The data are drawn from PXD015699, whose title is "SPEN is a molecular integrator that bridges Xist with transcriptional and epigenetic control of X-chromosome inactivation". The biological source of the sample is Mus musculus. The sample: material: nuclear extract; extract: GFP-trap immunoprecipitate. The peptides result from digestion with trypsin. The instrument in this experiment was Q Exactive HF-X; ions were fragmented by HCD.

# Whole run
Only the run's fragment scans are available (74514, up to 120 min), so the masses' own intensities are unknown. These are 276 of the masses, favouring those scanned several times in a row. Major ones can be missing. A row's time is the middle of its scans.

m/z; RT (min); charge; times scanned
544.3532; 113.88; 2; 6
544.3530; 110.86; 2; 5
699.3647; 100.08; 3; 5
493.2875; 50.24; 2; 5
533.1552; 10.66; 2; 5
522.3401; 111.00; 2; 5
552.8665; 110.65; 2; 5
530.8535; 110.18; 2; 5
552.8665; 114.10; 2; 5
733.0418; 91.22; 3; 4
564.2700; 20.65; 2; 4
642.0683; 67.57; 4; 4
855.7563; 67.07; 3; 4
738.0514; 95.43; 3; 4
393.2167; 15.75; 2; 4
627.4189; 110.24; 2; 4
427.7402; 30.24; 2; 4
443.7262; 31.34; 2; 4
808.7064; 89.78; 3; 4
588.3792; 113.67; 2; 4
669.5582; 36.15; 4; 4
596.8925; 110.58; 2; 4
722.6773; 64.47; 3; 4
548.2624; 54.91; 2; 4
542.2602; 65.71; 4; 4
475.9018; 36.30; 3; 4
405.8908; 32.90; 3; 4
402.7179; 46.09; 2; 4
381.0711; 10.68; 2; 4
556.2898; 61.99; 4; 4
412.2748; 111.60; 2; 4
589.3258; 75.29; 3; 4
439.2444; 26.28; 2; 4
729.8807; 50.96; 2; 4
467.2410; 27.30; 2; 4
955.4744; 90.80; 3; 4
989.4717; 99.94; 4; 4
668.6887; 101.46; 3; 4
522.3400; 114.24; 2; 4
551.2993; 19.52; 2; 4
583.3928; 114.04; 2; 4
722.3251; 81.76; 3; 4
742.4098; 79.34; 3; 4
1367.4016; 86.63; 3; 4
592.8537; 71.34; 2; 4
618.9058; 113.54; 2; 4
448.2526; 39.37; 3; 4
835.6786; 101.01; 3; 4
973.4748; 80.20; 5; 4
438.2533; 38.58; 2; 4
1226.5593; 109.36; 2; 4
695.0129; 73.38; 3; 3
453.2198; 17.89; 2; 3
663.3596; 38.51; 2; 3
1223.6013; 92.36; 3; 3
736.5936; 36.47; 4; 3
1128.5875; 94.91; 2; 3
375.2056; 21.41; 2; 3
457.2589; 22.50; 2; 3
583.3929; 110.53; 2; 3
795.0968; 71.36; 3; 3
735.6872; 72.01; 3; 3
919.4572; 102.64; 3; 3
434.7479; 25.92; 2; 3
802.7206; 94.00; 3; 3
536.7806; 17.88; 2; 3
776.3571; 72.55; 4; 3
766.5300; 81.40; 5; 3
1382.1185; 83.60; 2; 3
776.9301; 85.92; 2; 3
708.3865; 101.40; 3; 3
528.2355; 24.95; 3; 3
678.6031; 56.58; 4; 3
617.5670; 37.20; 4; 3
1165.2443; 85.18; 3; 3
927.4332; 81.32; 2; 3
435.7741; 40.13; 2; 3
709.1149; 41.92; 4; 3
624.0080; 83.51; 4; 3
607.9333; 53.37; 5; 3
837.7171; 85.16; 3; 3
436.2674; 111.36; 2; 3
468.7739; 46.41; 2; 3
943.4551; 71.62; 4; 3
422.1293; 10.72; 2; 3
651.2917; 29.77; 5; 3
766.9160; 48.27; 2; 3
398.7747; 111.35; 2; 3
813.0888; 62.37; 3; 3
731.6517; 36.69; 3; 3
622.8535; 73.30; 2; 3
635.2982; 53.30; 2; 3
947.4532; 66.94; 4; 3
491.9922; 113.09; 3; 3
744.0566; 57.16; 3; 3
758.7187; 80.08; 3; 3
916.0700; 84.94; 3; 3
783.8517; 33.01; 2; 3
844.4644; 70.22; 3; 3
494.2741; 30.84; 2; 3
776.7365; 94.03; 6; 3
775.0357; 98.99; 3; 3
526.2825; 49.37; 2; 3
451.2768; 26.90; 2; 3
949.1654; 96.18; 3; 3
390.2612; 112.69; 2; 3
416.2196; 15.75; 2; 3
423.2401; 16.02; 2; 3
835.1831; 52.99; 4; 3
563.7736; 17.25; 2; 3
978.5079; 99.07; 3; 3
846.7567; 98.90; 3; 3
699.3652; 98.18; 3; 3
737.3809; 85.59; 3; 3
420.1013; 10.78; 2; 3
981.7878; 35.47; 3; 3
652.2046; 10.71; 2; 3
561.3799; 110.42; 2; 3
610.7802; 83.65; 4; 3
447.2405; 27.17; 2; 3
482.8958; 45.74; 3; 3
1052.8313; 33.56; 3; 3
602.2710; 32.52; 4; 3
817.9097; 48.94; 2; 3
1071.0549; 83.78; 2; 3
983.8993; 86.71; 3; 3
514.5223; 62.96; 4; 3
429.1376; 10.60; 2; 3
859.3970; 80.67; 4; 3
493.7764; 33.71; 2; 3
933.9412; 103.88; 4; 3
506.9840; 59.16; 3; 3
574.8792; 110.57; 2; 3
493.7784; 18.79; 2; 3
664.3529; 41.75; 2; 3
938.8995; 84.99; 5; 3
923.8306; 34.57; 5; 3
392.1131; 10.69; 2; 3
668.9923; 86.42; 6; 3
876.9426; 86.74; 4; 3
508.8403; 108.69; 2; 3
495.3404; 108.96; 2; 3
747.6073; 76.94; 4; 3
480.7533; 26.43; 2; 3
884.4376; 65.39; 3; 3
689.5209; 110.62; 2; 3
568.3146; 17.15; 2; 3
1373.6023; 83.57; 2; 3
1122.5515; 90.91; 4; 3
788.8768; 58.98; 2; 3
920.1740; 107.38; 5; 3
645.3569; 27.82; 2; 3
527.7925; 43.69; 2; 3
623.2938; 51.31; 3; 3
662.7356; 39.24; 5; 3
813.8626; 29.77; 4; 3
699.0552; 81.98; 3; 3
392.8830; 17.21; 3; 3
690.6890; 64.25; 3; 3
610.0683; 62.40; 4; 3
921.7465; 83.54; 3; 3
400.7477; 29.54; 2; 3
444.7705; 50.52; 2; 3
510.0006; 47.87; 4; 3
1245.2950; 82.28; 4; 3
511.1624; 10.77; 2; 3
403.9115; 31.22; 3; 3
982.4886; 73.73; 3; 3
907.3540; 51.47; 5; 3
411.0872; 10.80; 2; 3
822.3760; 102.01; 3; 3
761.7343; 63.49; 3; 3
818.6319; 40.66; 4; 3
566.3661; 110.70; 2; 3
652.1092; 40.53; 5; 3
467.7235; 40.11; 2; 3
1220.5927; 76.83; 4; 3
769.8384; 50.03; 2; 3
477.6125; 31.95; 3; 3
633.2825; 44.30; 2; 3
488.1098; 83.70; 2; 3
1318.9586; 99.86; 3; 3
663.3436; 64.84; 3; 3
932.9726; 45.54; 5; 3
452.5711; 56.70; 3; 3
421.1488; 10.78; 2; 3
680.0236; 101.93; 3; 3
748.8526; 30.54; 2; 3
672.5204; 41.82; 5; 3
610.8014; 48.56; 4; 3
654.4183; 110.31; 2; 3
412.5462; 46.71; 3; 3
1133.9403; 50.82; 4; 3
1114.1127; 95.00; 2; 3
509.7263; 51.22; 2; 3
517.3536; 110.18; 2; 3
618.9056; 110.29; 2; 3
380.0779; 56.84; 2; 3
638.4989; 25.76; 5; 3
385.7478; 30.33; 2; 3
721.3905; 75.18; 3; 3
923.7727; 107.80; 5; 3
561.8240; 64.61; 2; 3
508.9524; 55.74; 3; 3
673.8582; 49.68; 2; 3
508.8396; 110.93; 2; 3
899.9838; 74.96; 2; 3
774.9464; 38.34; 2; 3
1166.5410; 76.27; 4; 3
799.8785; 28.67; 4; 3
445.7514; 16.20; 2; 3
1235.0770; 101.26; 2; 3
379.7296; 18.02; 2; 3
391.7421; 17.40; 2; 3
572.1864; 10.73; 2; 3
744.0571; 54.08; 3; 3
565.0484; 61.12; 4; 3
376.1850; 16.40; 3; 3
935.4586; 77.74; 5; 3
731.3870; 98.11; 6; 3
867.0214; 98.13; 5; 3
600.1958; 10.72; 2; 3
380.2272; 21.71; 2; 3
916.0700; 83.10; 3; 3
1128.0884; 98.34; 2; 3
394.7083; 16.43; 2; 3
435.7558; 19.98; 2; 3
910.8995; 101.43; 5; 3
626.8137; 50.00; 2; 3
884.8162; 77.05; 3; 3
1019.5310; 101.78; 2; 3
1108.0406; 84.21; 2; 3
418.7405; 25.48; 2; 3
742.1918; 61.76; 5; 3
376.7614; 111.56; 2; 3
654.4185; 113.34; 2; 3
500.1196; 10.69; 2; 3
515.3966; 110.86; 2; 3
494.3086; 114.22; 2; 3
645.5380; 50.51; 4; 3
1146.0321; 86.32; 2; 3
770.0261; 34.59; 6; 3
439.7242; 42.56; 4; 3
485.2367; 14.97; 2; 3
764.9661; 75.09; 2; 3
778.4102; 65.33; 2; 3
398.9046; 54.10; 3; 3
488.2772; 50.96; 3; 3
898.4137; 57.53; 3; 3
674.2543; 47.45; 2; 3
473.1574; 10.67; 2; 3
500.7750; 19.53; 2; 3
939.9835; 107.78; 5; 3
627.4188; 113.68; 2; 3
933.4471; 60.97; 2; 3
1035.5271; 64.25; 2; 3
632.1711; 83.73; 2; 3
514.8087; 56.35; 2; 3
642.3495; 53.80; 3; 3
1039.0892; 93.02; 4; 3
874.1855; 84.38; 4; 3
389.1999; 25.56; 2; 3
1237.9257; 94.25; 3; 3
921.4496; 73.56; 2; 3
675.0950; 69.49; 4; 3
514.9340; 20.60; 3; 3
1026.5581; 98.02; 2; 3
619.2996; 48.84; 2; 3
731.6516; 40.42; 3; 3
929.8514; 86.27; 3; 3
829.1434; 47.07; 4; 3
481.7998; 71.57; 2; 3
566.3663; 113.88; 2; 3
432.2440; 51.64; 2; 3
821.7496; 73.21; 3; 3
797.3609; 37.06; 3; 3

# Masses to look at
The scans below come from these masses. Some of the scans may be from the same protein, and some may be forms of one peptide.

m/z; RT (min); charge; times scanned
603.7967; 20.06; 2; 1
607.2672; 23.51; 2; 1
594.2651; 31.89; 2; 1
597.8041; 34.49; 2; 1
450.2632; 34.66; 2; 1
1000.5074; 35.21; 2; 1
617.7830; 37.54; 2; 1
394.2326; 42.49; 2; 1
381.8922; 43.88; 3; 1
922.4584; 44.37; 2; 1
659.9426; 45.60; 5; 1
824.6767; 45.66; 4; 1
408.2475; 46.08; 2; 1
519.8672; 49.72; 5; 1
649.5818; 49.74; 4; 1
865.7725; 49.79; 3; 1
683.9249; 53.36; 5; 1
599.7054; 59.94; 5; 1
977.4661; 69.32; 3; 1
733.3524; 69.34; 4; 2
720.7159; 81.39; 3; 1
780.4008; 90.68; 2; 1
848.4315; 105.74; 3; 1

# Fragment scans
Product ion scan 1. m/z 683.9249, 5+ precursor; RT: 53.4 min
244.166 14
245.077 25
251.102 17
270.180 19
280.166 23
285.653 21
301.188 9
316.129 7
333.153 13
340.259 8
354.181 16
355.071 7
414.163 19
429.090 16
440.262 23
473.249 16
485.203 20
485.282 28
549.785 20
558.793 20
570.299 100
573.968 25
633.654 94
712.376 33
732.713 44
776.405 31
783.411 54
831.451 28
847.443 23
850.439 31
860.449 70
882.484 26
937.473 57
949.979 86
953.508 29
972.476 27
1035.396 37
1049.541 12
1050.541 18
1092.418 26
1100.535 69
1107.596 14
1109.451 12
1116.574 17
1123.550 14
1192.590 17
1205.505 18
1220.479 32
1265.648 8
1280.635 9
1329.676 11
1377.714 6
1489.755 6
Candidate sequences:
1. DEYVHDFEGQPSLPTEGHSIQTIQHPPSNR (prob. 90%)
Marked peaks: 473.25 (y(4)), 570.30 (y(5)), 285.65 (y(5) 2+), 354.18 (y(6) 2+), 1049.54 (y(9)), 1377.71 (y(12)), 949.98 (y(17) 2+), 633.65 (y(17) 3+), 732.71 (y(20) 3+), 245.08 (b(2)), 1035.40 (b(8)), 1092.42 (b(9)), 1220.48 (b(10))

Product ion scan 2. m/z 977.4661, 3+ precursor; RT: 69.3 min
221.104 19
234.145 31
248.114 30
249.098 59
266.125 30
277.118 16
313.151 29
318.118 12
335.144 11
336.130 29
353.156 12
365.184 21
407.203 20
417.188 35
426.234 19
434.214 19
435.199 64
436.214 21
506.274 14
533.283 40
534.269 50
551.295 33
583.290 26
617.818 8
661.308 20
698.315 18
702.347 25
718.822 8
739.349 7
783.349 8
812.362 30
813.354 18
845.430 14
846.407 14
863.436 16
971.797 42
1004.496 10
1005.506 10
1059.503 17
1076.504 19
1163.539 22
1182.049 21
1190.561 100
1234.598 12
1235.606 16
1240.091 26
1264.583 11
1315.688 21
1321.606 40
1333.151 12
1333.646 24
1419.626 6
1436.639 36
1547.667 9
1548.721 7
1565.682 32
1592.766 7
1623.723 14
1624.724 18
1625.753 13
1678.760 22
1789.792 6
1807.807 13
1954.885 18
Candidate sequences:
1. QHSVVPSQIFELEDGTSSYKDFAMSK (prob. 99%)
Marked peaks: 234.15 (y(2)), 365.18 (y(3)), 583.29 (y(5)), 698.32 (y(6)), 1076.50 (y(9)), 1163.54 (y(10)), 1264.58 (y(11)), 1321.61 (y(12)), 661.31 (y(12) 2+), 1436.64 (y(13)), 718.82 (y(13) 2+), 1565.68 (y(14)), 783.35 (y(14) 2+), 1678.76 (y(15)), 1807.81 (y(16)), 1954.89 (y(17)), 1190.56 (y(21) 2+), 1240.09 (y(22) 2+), 1333.15 (y(24) 2+), 266.13 (b(2)), 353.16 (b(3)), 551.30 (b(5)), 863.44 (b(8)), 1419.63 (y(13)-NH3), 1547.67 (y(14)-H2O), 1789.79 (y(16)-H2O), 1182.05 (y(21)-NH3 2+), 248.11 (b(2)-H2O), 249.10 (b(2)-NH3), 335.14 (b(3)-H2O), 336.13 (b(3)-NH3), 434.21 (b(4)-H2O), 435.20 (b(4)-NH3), 533.28 (b(5)-H2O), 534.27 (b(5)-NH3), 845.43 (b(8)-H2O), 846.41 (b(8)-NH3), 1235.61 (b(11)-NH3), 617.82 (b(11)-H2O 2+), 1592.77 (b(14)-NH3), 971.80 (prec-NH3 3+), 277.12 (int(FE)), 313.15 (int(PSQ)), 426.23 (int(PSQI)), 702.35 (int(PSQIFE)), 1333.65 (y(24) 2+ M+1)

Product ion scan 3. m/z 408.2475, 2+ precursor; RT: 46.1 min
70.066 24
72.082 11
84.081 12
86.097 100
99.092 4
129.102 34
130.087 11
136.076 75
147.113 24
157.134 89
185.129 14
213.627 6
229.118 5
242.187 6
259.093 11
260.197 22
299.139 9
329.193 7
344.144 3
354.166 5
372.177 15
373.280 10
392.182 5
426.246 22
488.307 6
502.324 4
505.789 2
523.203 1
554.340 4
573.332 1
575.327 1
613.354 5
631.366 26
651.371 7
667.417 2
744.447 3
Candidate sequences:
1. AIEELLK (prob. 98%)
Marked peaks: 147.11 (y(1)), 260.20 (y(2)), 373.28 (y(3)), 502.32 (y(4)), 631.37 (y(5)), 744.45 (y(6)), 185.13 (b(2)), 129.10 (y(1)-H2O), 130.09 (y(1)-NH3), 242.19 (y(2)-H2O), 613.35 (y(5)-H2O), 651.37 (b(6)-H2O), 157.13 (a(2)), 259.09 (int(EE)), 354.17 (int(IEE-H2O)), 372.18 (int(IEE)), 84.08 (Imm-K-NH3), 86.10 (Imm-L/I)

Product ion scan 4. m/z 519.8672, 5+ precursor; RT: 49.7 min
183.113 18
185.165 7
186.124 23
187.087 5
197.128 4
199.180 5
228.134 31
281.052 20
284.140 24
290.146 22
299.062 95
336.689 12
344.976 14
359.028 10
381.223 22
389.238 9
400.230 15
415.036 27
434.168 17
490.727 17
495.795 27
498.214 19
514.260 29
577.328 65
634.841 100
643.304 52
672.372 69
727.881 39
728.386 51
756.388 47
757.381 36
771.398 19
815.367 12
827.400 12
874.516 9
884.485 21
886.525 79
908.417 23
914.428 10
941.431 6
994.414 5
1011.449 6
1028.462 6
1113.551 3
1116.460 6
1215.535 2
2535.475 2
Candidate sequences:
1. LNVIRNDNDSWDYTKPYLGRR (prob. 90%)
Marked peaks: 381.22 (y(6) 2+), 495.80 (y(8) 2+), 577.33 (y(9) 2+), 634.84 (y(10) 2+), 727.88 (y(11) 2+), 771.40 (y(12) 2+), 228.13 (b(2)), 728.39 (y(11) 2+ M+1)
Further peaks fit a co-eluting peptide: RELDELKPWIEK/3 at m/z 519.29, with 389.24 (y(3)), 514.26 (b(4)), 643.30 (b(5)), 672.37 (y(5)), 756.39 (b(6)), 884.49 (b(7))

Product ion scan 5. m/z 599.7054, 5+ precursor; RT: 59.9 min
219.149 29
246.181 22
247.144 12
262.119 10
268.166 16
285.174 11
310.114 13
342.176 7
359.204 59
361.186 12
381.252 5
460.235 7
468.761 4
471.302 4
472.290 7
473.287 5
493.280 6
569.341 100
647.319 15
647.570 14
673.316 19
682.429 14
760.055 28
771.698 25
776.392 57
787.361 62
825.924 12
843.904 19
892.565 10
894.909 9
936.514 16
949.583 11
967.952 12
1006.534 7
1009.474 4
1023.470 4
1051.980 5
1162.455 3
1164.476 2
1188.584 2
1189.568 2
Candidate sequences:
1. (-17.03)-QAILGDHPSSFRHDGYGSHGPLLPLPSR (prob. 60%)
2. something unlisted (prob. 40%)
Marked peaks: 359.20 (y(3)), 472.29 (y(4)), 569.34 (y(5)), 285.17 (y(5) 2+), 682.43 (y(6)), 892.57 (y(8)), 949.58 (y(9)), 1023.47 (b(19) 2+), 1051.98 (b(20) 2+), 771.70 (b(22) 3+), 342.18 (y(3)-NH3), 268.17 (a(3)), 310.11 (int(GDH)), 381.25 (int(GPLL))

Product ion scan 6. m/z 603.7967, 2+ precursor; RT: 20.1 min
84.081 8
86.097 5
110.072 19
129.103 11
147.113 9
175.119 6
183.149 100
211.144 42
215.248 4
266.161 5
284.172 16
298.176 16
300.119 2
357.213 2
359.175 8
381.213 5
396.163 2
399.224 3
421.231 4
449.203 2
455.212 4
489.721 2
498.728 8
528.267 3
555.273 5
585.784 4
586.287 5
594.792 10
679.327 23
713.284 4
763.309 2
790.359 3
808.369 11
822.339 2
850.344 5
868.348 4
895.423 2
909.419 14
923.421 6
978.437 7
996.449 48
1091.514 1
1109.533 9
Candidate sequences:
1. PLSTEGGGSHHK (prob. 99%)
Marked peaks: 147.11 (y(1)), 284.17 (y(2)), 421.23 (y(3)), 679.33 (y(7)), 808.37 (y(8)), 909.42 (y(9)), 455.21 (y(9) 2+), 996.45 (y(10)), 498.73 (y(10) 2+), 1109.53 (y(11)), 555.27 (y(11) 2+), 211.14 (b(2)), 298.18 (b(3)), 399.22 (b(4)), 528.27 (b(5)), 923.42 (b(10)), 129.10 (y(1)-H2O), 266.16 (y(2)-H2O), 790.36 (y(8)-H2O), 978.44 (y(10)-H2O), 489.72 (y(10)-H2O 2+), 1091.51 (y(11)-H2O), 381.21 (b(4)-H2O), 183.15 (a(2)), 895.42 (a(10)), 594.79 (prec-H2O 2+), 84.08 (Imm-K-NH3), 86.10 (Imm-L/I), 110.07 (Imm-H)

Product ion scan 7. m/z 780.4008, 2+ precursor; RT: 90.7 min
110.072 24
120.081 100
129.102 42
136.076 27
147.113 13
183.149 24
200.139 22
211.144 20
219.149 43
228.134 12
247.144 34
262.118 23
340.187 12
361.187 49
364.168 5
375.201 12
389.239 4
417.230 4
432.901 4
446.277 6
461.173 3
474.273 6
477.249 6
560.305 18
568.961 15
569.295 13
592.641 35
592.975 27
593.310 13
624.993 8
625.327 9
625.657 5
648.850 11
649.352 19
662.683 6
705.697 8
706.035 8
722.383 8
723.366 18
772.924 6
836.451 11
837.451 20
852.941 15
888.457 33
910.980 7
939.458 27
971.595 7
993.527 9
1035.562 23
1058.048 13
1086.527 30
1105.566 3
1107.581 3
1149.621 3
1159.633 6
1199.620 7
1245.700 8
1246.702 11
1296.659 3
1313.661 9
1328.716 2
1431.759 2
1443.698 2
Candidate sequences:
1. VFNLFCLYGNIEK (prob. 99%)
Marked peaks: 147.11 (y(1)), 389.24 (y(3)), 560.31 (y(5)), 723.37 (y(6)), 836.45 (y(7)), 939.46 (y(8)), 1086.53 (y(9)), 1199.62 (y(10)), 1313.66 (y(11)), 247.14 (b(2)), 361.19 (b(3)), 474.27 (b(4)), 129.10 (y(1)-H2O), 1443.70 (y(12)-NH3), 219.15 (a(2)), 446.28 (a(4)), 200.14 (int(NL-CO)), 228.13 (int(NL)), 262.12 (int(FN)), 364.17 (int(LFC)), 375.20 (int(FNL)), 477.25 (int(LFCL)), 120.08 (Imm-F), 136.08 (Imm-Y)

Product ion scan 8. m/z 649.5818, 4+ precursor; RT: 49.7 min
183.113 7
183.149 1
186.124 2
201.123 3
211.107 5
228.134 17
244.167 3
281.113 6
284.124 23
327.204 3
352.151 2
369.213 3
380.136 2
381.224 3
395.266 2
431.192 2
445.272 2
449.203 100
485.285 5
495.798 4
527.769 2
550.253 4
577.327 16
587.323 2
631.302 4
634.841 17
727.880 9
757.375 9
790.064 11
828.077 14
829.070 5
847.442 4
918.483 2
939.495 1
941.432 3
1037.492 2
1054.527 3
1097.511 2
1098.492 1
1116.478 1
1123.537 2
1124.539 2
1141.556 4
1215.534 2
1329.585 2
The same neutral mass as scan 4, in a different charge state and at about the same time. Recurring here: that scan's b(2), y(6) 2+, y(8) 2+, y(9) 2+, y(10) 2+ and y(11) 2+.
Candidate sequences:
1. LNVIRNDNDSWDYTKPYLGRR (prob. 99%)
Marked peaks: 381.22 (y(6) 2+), 445.27 (y(7) 2+), 495.80 (y(8) 2+), 577.33 (y(9) 2+), 634.84 (y(10) 2+), 727.88 (y(11) 2+), 790.06 (y(19) 3+), 828.08 (y(20) 3+), 228.13 (b(2)), 327.20 (b(3)), 939.50 (b(8)), 1054.53 (b(9)), 527.77 (b(9) 2+), 1141.56 (b(10)), 211.11 (b(2)-NH3), 1037.49 (b(9)-NH3), 1124.54 (b(10)-NH3)

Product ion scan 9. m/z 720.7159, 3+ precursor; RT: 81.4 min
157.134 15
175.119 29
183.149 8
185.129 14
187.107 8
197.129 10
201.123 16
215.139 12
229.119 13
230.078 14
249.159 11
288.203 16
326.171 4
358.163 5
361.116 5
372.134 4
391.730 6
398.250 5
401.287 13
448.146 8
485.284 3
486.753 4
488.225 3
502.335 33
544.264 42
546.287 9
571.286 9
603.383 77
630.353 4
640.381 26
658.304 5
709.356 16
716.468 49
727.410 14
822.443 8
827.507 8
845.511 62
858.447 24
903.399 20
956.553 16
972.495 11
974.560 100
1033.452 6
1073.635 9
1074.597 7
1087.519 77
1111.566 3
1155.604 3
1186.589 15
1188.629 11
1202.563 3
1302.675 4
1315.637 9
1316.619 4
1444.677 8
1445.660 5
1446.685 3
Candidate sequences:
1. LAGRLESMNDVEELTTLLR (prob. 99%)
Marked peaks: 175.12 (y(1)), 288.20 (y(2)), 401.29 (y(3)), 502.34 (y(4)), 603.38 (y(5)), 716.47 (y(6)), 845.51 (y(7)), 974.56 (y(8)), 185.13 (b(2)), 398.25 (b(4)), 640.38 (b(6)), 727.41 (b(7)), 858.45 (b(8)), 972.50 (b(9)), 486.75 (b(9) 2+), 1087.52 (b(10)), 544.26 (b(10) 2+), 1186.59 (b(11)), 1315.64 (b(12)), 1444.68 (b(13)), 827.51 (y(7)-H2O), 157.13 (a(2)), 197.13 (int(LT-H2O)), 201.12 (int(VE-CO)), 215.14 (int(LT)), 229.12 (int(VE)), 230.08 (int(ND)), 358.16 (int(VEE)), 361.12 (int(MND))

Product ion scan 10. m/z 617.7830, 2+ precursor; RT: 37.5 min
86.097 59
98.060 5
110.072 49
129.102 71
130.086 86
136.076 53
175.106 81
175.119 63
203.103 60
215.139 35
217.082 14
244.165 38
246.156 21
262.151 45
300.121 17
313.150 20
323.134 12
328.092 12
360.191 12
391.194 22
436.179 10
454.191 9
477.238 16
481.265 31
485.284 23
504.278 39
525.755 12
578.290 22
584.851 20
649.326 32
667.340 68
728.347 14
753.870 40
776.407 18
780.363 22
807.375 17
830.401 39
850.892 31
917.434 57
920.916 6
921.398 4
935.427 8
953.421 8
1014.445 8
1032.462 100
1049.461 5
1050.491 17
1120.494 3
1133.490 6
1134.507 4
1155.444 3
Candidate sequences:
1. TTDSYYLESR (prob. 99%)
Marked peaks: 175.12 (y(1)), 262.15 (y(2)), 391.19 (y(3)), 504.28 (y(4)), 667.34 (y(5)), 830.40 (y(6)), 917.43 (y(7)), 1032.46 (y(8)), 203.10 (b(2)), 649.33 (y(5)-H2O), 1014.45 (y(8)-H2O), 300.12 (b(3)-H2O), 175.11 (a(2)), 217.08 (int(TD)), 86.10 (Imm-L/I), 136.08 (Imm-Y)

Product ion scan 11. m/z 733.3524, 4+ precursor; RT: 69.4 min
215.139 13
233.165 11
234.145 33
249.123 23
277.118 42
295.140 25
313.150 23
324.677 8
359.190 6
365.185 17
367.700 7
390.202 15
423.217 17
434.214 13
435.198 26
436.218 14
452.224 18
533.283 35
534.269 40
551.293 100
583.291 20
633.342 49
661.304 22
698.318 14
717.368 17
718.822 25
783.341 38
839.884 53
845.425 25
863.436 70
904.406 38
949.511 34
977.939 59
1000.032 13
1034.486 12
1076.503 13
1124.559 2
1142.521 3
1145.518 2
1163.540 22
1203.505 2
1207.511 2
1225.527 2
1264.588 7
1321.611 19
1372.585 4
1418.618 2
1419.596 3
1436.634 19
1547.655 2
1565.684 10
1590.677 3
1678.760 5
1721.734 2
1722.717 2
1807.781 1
The same neutral mass as scan 2, in a different charge state and at about the same time. The peaks in common include scan 2's y(11), y(12), y(12) 2+, y(13), y(13) 2+, y(14), y(14) 2+ and y(15).
Candidate sequences:
1. QHSVVPSQIFELEDGTSSYKDFAMSK (prob. 99%)
Marked peaks: 234.15 (y(2)), 365.19 (y(3)), 436.22 (y(4)), 583.29 (y(5)), 698.32 (y(6)), 1076.50 (y(9)), 1163.54 (y(10)), 1264.59 (y(11)), 1321.61 (y(12)), 661.30 (y(12) 2+), 1436.63 (y(13)), 718.82 (y(13) 2+), 1565.68 (y(14)), 783.34 (y(14) 2+), 1678.76 (y(15)), 839.88 (y(15) 2+), 904.41 (y(16) 2+), 977.94 (y(17) 2+), 1034.49 (y(18) 2+), 452.22 (b(4)), 551.29 (b(5)), 324.68 (b(6) 2+), 863.44 (b(8)), 1418.62 (y(13)-H2O), 1419.60 (y(13)-NH3), 1547.66 (y(14)-H2O), 434.21 (b(4)-H2O), 435.20 (b(4)-NH3), 533.28 (b(5)-H2O), 534.27 (b(5)-NH3), 717.37 (b(7)-H2O), 359.19 (b(7)-H2O 2+), 845.43 (b(8)-H2O), 423.22 (b(8)-H2O 2+), 249.12 (int(FE-CO)), 277.12 (int(FE)), 295.14 (int(PSQ-H2O)), 313.15 (int(PSQ)), 390.20 (int(IFE))

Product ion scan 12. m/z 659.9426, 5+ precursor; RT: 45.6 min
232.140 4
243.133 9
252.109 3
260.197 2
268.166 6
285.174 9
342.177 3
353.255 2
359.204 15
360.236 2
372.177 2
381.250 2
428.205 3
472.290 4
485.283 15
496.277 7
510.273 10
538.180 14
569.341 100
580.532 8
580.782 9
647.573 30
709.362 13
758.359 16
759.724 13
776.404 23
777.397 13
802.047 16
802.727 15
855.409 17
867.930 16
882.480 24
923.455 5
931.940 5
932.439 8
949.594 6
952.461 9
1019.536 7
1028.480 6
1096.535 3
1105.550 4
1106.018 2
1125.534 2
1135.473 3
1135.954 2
Candidate sequences:
1. QRQAILGDHPSSFRHDGYGSHGPLLPLPSR (prob. 90%)
Marked peaks: 359.20 (y(3)), 472.29 (y(4)), 569.34 (y(5)), 285.17 (y(5) 2+), 949.59 (y(9)), 759.72 (y(21) 3+), 882.48 (b(8)), 1019.54 (b(9)), 510.27 (b(9) 2+), 923.46 (b(16) 2+), 802.05 (b(22) 3+), 342.18 (y(3)-NH3), 1096.54 (b(20)-H2O 2+), 268.17 (int(GPL)), 381.25 (int(GPLL))

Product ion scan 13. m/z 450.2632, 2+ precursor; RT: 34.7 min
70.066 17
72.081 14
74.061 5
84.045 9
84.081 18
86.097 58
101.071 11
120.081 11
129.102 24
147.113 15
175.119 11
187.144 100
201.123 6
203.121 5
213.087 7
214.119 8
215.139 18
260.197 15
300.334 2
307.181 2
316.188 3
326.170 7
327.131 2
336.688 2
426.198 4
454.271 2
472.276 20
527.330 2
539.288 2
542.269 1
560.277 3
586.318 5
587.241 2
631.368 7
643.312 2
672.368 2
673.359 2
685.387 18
Candidate sequences:
1. TIVNPDIK (prob. 99%)
Marked peaks: 147.11 (y(1)), 260.20 (y(2)), 472.28 (y(4)), 586.32 (y(5)), 685.39 (y(6)), 215.14 (b(2)), 129.10 (y(1)-H2O), 74.06 (a(1)), 187.14 (a(2)), 213.09 (int(PD)), 214.12 (int(VN)), 326.17 (int(PDI)), 327.13 (int(NPD)), 426.20 (int(VNPD)), 70.07 (Imm-P), 72.08 (Imm-V), 84.08 (Imm-K-NH3), 86.10 (Imm-L/I)

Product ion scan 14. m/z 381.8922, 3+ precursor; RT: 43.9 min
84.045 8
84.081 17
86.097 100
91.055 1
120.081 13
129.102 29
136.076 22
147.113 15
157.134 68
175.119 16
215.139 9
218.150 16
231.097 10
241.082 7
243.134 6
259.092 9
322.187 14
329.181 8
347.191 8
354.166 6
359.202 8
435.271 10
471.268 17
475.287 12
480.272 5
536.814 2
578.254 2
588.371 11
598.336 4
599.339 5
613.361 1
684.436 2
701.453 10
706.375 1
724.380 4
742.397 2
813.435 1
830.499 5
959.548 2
Compared with scan 3, the neutral mass is about 328.17 Da heavier. Recurring here: that scan's y(1). Shifted by that mass: that scan's y(2) to 588.37 (y(5) here), y(3) to 701.45 (y(6) here), y(4) to 830.50 (y(7) here), y(5) to 959.55 (y(8) here).
Candidate sequences:
1. AIEELLKEAK (prob. 99%)
Marked peaks: 147.11 (y(1)), 218.15 (y(2)), 347.19 (y(3)), 475.29 (y(4)), 588.37 (y(5)), 701.45 (y(6)), 830.50 (y(7)), 959.55 (y(8)), 480.27 (y(8) 2+), 536.81 (y(9) 2+), 129.10 (y(1)-H2O), 329.18 (y(3)-H2O), 684.44 (y(6)-NH3), 471.27 (y(8)-H2O 2+), 157.13 (a(2)), 215.14 (int(IE-CO)), 231.10 (int(EE-CO)), 241.08 (int(EE-H2O)), 243.13 (int(IE)), 259.09 (int(EE)), 84.05 (Imm-E-H2O), 84.08 (Imm-K-NH3), 86.10 (Imm-L/I)

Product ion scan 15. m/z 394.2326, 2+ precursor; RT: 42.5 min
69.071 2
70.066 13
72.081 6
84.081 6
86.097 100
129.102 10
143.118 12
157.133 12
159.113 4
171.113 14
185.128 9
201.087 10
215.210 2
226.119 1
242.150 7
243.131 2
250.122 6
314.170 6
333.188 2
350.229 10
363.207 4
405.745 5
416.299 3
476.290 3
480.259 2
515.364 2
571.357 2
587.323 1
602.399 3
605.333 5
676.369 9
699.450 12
Candidate sequences: unknown

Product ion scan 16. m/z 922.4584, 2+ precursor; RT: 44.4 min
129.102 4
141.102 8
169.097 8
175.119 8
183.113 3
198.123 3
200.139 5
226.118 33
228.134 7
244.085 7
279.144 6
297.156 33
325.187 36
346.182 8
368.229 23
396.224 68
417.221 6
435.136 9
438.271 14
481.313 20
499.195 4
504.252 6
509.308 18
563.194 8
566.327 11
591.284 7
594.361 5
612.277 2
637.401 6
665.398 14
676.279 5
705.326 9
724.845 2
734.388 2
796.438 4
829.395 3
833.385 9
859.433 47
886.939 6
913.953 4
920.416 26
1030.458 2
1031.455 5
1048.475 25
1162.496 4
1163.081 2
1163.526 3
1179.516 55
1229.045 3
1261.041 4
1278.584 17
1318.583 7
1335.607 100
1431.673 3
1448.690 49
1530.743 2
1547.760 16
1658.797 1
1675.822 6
Candidate sequences:
1. APQVIGVMQSQNSSAGNR (prob. 99%)
Marked peaks: 175.12 (y(1)), 346.18 (y(3)), 417.22 (y(4)), 504.25 (y(5)), 591.28 (y(6)), 705.33 (y(7)), 833.39 (y(8)), 920.42 (y(9)), 1048.48 (y(10)), 1179.52 (y(11)), 1278.58 (y(12)), 1335.61 (y(13)), 1448.69 (y(14)), 724.85 (y(14) 2+), 1547.76 (y(15)), 1675.82 (y(16)), 886.94 (y(17) 2+), 169.10 (b(2)), 297.16 (b(3)), 396.22 (b(4)), 509.31 (b(5)), 566.33 (b(6)), 665.40 (b(7)), 796.44 (b(8)), 1030.46 (y(10)-H2O), 1031.46 (y(10)-NH3), 1162.50 (y(11)-NH3), 1318.58 (y(13)-NH3), 1431.67 (y(14)-NH3), 1530.74 (y(15)-NH3), 1658.80 (y(16)-NH3), 279.14 (b(3)-H2O), 141.10 (a(2)), 368.23 (a(4)), 481.31 (a(5)), 637.40 (a(7)), 198.12 (int(PQ-CO)), 200.14 (int(QV-CO)), 226.12 (int(PQ)), 228.13 (int(QV)), 325.19 (int(PQV)), 438.27 (int(PQVI)), 594.36 (int(PQVIGV))

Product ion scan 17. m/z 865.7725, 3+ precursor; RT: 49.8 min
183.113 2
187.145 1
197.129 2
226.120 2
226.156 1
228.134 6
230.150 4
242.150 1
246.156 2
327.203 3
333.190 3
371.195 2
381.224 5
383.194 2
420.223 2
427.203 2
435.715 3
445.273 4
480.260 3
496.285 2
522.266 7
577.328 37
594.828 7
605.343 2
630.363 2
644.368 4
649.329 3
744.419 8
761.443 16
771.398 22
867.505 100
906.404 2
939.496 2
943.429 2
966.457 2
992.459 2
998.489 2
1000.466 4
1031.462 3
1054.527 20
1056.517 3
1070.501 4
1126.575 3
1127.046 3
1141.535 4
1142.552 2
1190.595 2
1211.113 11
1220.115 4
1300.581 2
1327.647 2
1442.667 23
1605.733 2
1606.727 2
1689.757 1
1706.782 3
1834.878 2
The same neutral mass as scan 8, in a different charge state and at about the same time. Shared peaks include that scan's b(2), b(3), b(8), b(9), y(6) 2+, y(7) 2+ and y(9) 2+.
Candidate sequences:
1. LNVIRNDNDSWDYTKPYLGRR (prob. 99%)
Marked peaks: 761.44 (y(6)), 381.22 (y(6) 2+), 445.27 (y(7) 2+), 577.33 (y(9) 2+), 771.40 (y(12) 2+), 1000.47 (y(16) 2+), 228.13 (b(2)), 327.20 (b(3)), 939.50 (b(8)), 1054.53 (b(9)), 1327.65 (b(11)), 1442.67 (b(12)), 1605.73 (b(13)), 1706.78 (b(14)), 1834.88 (b(15)), 966.46 (b(16) 2+), 1211.11 (b(20) 2+), 744.42 (y(6)-NH3), 1689.76 (b(14)-NH3), 226.16 (int(KP)), 230.15 (int(TK)), 1606.73 (b(13) M+1)

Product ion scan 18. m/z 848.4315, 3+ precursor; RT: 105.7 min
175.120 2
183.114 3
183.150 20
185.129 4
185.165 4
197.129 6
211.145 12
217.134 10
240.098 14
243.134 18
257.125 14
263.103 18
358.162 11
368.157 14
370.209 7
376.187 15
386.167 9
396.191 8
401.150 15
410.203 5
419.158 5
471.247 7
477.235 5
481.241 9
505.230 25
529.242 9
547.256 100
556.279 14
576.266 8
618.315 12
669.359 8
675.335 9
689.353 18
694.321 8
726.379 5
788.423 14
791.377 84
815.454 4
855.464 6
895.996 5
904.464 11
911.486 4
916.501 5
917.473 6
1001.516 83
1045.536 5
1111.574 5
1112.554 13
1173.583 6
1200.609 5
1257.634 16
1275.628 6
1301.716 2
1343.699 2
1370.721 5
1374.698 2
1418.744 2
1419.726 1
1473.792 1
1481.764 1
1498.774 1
Candidate sequences:
1. FDLEIAVEQQLGAQPLPFPGMDK (prob. 99%)
Marked peaks: 547.26 (y(5)), 694.32 (y(6)), 791.38 (y(7)), 396.19 (y(7) 2+), 904.46 (y(8)), 1001.52 (y(9)), 1200.61 (y(11)), 1257.63 (y(12)), 1370.72 (y(13)), 1498.77 (y(14)), 263.10 (b(2)), 376.19 (b(3)), 505.23 (b(4)), 618.32 (b(5)), 689.35 (b(6)), 788.42 (b(7)), 917.47 (b(8)), 1173.58 (b(10)), 1343.70 (b(12)), 529.24 (y(5)-H2O), 1111.57 (y(10)-H2O), 1112.55 (y(10)-NH3), 556.28 (y(10)-H2O 2+), 1481.76 (y(14)-NH3), 477.24 (a(4)), 183.15 (int(PL-CO)), 185.13 (int(IA)), 211.15 (int(PL)), 243.13 (int(LE)), 257.13 (int(QQ)), 358.16 (int(DLE)), 368.16 (int(EQQ-H2O)), 370.21 (int(QQL)), 386.17 (int(EQQ)), 401.15 (int(PGMD)), 471.25 (int(DLEI))

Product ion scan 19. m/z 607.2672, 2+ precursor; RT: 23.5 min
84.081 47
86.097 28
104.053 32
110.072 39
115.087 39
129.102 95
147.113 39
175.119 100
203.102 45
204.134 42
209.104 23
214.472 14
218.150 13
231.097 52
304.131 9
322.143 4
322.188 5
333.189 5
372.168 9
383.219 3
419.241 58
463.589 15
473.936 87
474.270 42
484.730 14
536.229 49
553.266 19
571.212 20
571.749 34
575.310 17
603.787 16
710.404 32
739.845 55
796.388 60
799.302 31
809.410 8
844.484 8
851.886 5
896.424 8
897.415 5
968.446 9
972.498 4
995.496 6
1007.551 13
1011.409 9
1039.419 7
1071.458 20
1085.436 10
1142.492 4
Candidate sequences:
1. AACGKGGM(+15.99)CPFR (prob. 99%)
Marked peaks: 175.12 (y(1)), 322.19 (y(2)), 419.24 (y(3)), 968.45 (y(9)), 484.73 (y(9) 2+), 1071.46 (y(10)), 536.23 (y(10) 2+), 1142.49 (y(11)), 571.75 (y(11) 2+), 1039.42 (b(11)), 115.09 (a(2)), 84.08 (Imm-K-NH3), 104.05 (Imm-M)

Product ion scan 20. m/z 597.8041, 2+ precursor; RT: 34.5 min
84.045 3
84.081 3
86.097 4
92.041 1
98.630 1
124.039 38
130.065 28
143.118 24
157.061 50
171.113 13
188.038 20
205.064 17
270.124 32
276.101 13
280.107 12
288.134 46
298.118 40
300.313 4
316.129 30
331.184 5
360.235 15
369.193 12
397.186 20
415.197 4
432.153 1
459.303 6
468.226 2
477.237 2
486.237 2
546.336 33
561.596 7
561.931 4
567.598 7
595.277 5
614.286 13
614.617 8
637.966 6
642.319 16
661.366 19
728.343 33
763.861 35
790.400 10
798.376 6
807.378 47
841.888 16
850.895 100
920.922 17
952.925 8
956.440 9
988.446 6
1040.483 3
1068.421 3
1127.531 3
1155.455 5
Candidate sequences: no reliable match

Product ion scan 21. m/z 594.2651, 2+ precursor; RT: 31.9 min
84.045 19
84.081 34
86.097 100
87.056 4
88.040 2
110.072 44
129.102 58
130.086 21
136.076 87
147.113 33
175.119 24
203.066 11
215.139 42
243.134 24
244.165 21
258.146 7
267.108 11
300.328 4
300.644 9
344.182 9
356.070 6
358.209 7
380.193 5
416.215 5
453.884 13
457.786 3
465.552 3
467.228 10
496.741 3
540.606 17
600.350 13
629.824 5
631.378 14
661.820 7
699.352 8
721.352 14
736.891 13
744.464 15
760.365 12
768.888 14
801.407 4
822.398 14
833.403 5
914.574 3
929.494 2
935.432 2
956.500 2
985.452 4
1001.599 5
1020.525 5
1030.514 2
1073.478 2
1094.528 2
Candidate sequences:
1. SDYTEAYNPK (prob. 99%)
Marked peaks: 147.11 (y(1)), 244.17 (y(2)), 358.21 (y(3)), 721.35 (y(6)), 822.40 (y(7)), 203.07 (b(2)), 129.10 (y(1)-H2O), 130.09 (y(1)-NH3), 84.05 (Imm-E-H2O), 84.08 (Imm-K-NH3), 87.06 (Imm-N), 88.04 (Imm-D), 136.08 (Imm-Y)

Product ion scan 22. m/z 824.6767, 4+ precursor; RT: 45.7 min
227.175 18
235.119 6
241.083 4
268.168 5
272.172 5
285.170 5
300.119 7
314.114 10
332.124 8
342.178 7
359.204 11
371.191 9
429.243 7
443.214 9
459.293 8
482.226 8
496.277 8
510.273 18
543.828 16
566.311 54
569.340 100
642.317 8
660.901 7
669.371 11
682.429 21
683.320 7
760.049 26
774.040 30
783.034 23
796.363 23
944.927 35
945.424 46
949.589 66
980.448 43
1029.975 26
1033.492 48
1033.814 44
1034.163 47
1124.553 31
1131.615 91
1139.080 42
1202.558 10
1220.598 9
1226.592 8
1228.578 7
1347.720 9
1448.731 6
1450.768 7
The same neutral mass as scan 12, in a different charge state and at about the same time. Shared peaks include that scan's b(9) 2+, y(3), y(5) and y(9).
Candidate sequences:
1. QRQAILGDHPSSFRHDGYGSHGPLLPLPSR (prob. 90%)
Marked peaks: 359.20 (y(3)), 569.34 (y(5)), 682.43 (y(6)), 949.59 (y(9)), 543.83 (y(10) 2+), 1450.77 (y(14)), 1139.08 (y(21) 2+), 285.17 (b(2)), 510.27 (b(9) 2+), 1033.49 (b(18) 2+), 783.03 (b(21) 3+), 1202.56 (b(22) 2+), 342.18 (y(3)-NH3), 268.17 (int(GPL))

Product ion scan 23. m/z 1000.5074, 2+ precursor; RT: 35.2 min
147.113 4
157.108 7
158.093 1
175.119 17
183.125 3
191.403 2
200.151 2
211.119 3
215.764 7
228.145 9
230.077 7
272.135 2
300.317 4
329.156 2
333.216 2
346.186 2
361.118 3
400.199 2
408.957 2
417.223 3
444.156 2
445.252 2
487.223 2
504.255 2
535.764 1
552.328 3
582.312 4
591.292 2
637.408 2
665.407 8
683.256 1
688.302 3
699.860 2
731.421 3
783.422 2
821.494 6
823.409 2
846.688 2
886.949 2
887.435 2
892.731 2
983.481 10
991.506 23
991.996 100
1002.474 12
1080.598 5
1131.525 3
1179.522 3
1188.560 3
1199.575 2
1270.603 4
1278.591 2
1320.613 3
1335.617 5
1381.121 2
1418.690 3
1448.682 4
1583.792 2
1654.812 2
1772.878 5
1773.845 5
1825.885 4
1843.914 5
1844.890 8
Compared with scan 16, the neutral mass is about 156.10 Da heavier. Recurring here: that scan's y(4), y(5), y(6), y(11), y(12), y(13), y(14) and y(17) 2+. Moved by the same mass: that scan's b(4) to 552.33 (b(5) here), b(5) to 665.41 (b(6) here), b(7) to 821.49 (b(8) here).
Candidate sequences:
1. RAPQVIGVMQSQNSSAGNR (prob. 99%)
Marked peaks: 175.12 (y(1)), 346.19 (y(3)), 417.22 (y(4)), 504.26 (y(5)), 591.29 (y(6)), 1179.52 (y(11)), 1278.59 (y(12)), 1335.62 (y(13)), 1448.68 (y(14)), 1772.88 (y(17)), 886.95 (y(17) 2+), 1843.91 (y(18)), 228.15 (b(2)), 552.33 (b(5)), 665.41 (b(6)), 821.49 (b(8)), 1080.60 (b(10)), 1583.79 (b(15)), 1654.81 (b(16)), 1825.89 (b(18)), 157.11 (y(1)-H2O), 158.09 (y(1)-NH3), 272.14 (y(2)-NH3), 329.16 (y(3)-NH3), 400.20 (y(4)-NH3), 487.22 (y(5)-NH3), 688.30 (y(7)-NH3), 211.12 (b(2)-NH3), 200.15 (a(2)), 991.51 (prec-H2O 2+), 992.00 (prec-NH3 2+)

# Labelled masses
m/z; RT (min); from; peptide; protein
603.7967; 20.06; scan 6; PLSTEGGGSHHK; Hnrnpll
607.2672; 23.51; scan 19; AACGKGGM(+15.99)CPFR; Cpsf4
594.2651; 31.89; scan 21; SDYTEAYNPK; Clk1
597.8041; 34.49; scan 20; unknown; -
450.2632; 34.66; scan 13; TIVNPDIK; Clk1
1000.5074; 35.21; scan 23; RAPQVIGVMQSQNSSAGNR; Cpsf4
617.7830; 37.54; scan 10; TTDSYYLESR; Clk1
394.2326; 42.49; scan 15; unknown; -
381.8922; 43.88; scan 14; AIEELLKEAK; Polr1d
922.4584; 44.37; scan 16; APQVIGVMQSQNSSAGNR; Cpsf4
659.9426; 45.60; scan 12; QRQAILGDHPSSFRHDGYGSHGPLLPLPSR; Hnrnpll
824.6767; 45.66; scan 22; QRQAILGDHPSSFRHDGYGSHGPLLPLPSR; Hnrnpll
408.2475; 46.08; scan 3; AIEELLK; Polr1d (or a close relative)
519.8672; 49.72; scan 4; LNVIRNDNDSWDYTKPYLGRR; Hnrnpll
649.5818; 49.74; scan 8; LNVIRNDNDSWDYTKPYLGRR; Hnrnpll
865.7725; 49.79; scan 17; LNVIRNDNDSWDYTKPYLGRR; Hnrnpll
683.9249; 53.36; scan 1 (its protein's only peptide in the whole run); DEYVHDFEGQPSLPTEGHSIQTIQHPPSNR; Smad4 (rests on one peptide)
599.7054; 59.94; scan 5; (-17.03)-QAILGDHPSSFRHDGYGSHGPLLPLPSR (uncertain); Hnrnpll, if the peptide is right
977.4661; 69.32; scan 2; QHSVVPSQIFELEDGTSSYKDFAMSK; Hnrnpll
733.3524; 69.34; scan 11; QHSVVPSQIFELEDGTSSYKDFAMSK; Hnrnpll
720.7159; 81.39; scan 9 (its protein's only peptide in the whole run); LAGRLESMNDVEELTTLLR; Smtn (rests on one peptide)
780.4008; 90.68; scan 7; VFNLFCLYGNIEK; Hnrnpll
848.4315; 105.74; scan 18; FDLEIAVEQQLGAQPLPFPGMDK; Cpsf4

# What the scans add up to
- Scans 2, 4, 6, 7, 8, 11, 12, 17 and 22: 5 peptides of Heterogeneous nuclear ribonucleoprotein L-like (Hnrnpll, Q921F4). These scans cover residues 109-120, 296-316, 323-352, 401-413 and 458-483 of its 591 residues. Scan 5 may belong here too.
- Scans 3 and 14: 2 peptides of Polymerase (RNA) I polypeptide D (Polr1d, Q9D1M1). These scans cover residues 11-20 of its 126 residues. 1 of the peptides could also come from a close relative.
- Scans 10, 13 and 21: 3 peptides of Dual specificity protein kinase CLK1 (Clk1, P22518). These scans cover residues 51-60, 298-307 and 314-321 of its 483 residues.
- Scans 16, 18, 19 and 23: 4 peptides of Cleavage and polyadenylation specificity factor subunit 4 (Cpsf4, Q8BQZ5). These scans cover residues 13-35, 47-58 and 159-177 of its 211 residues.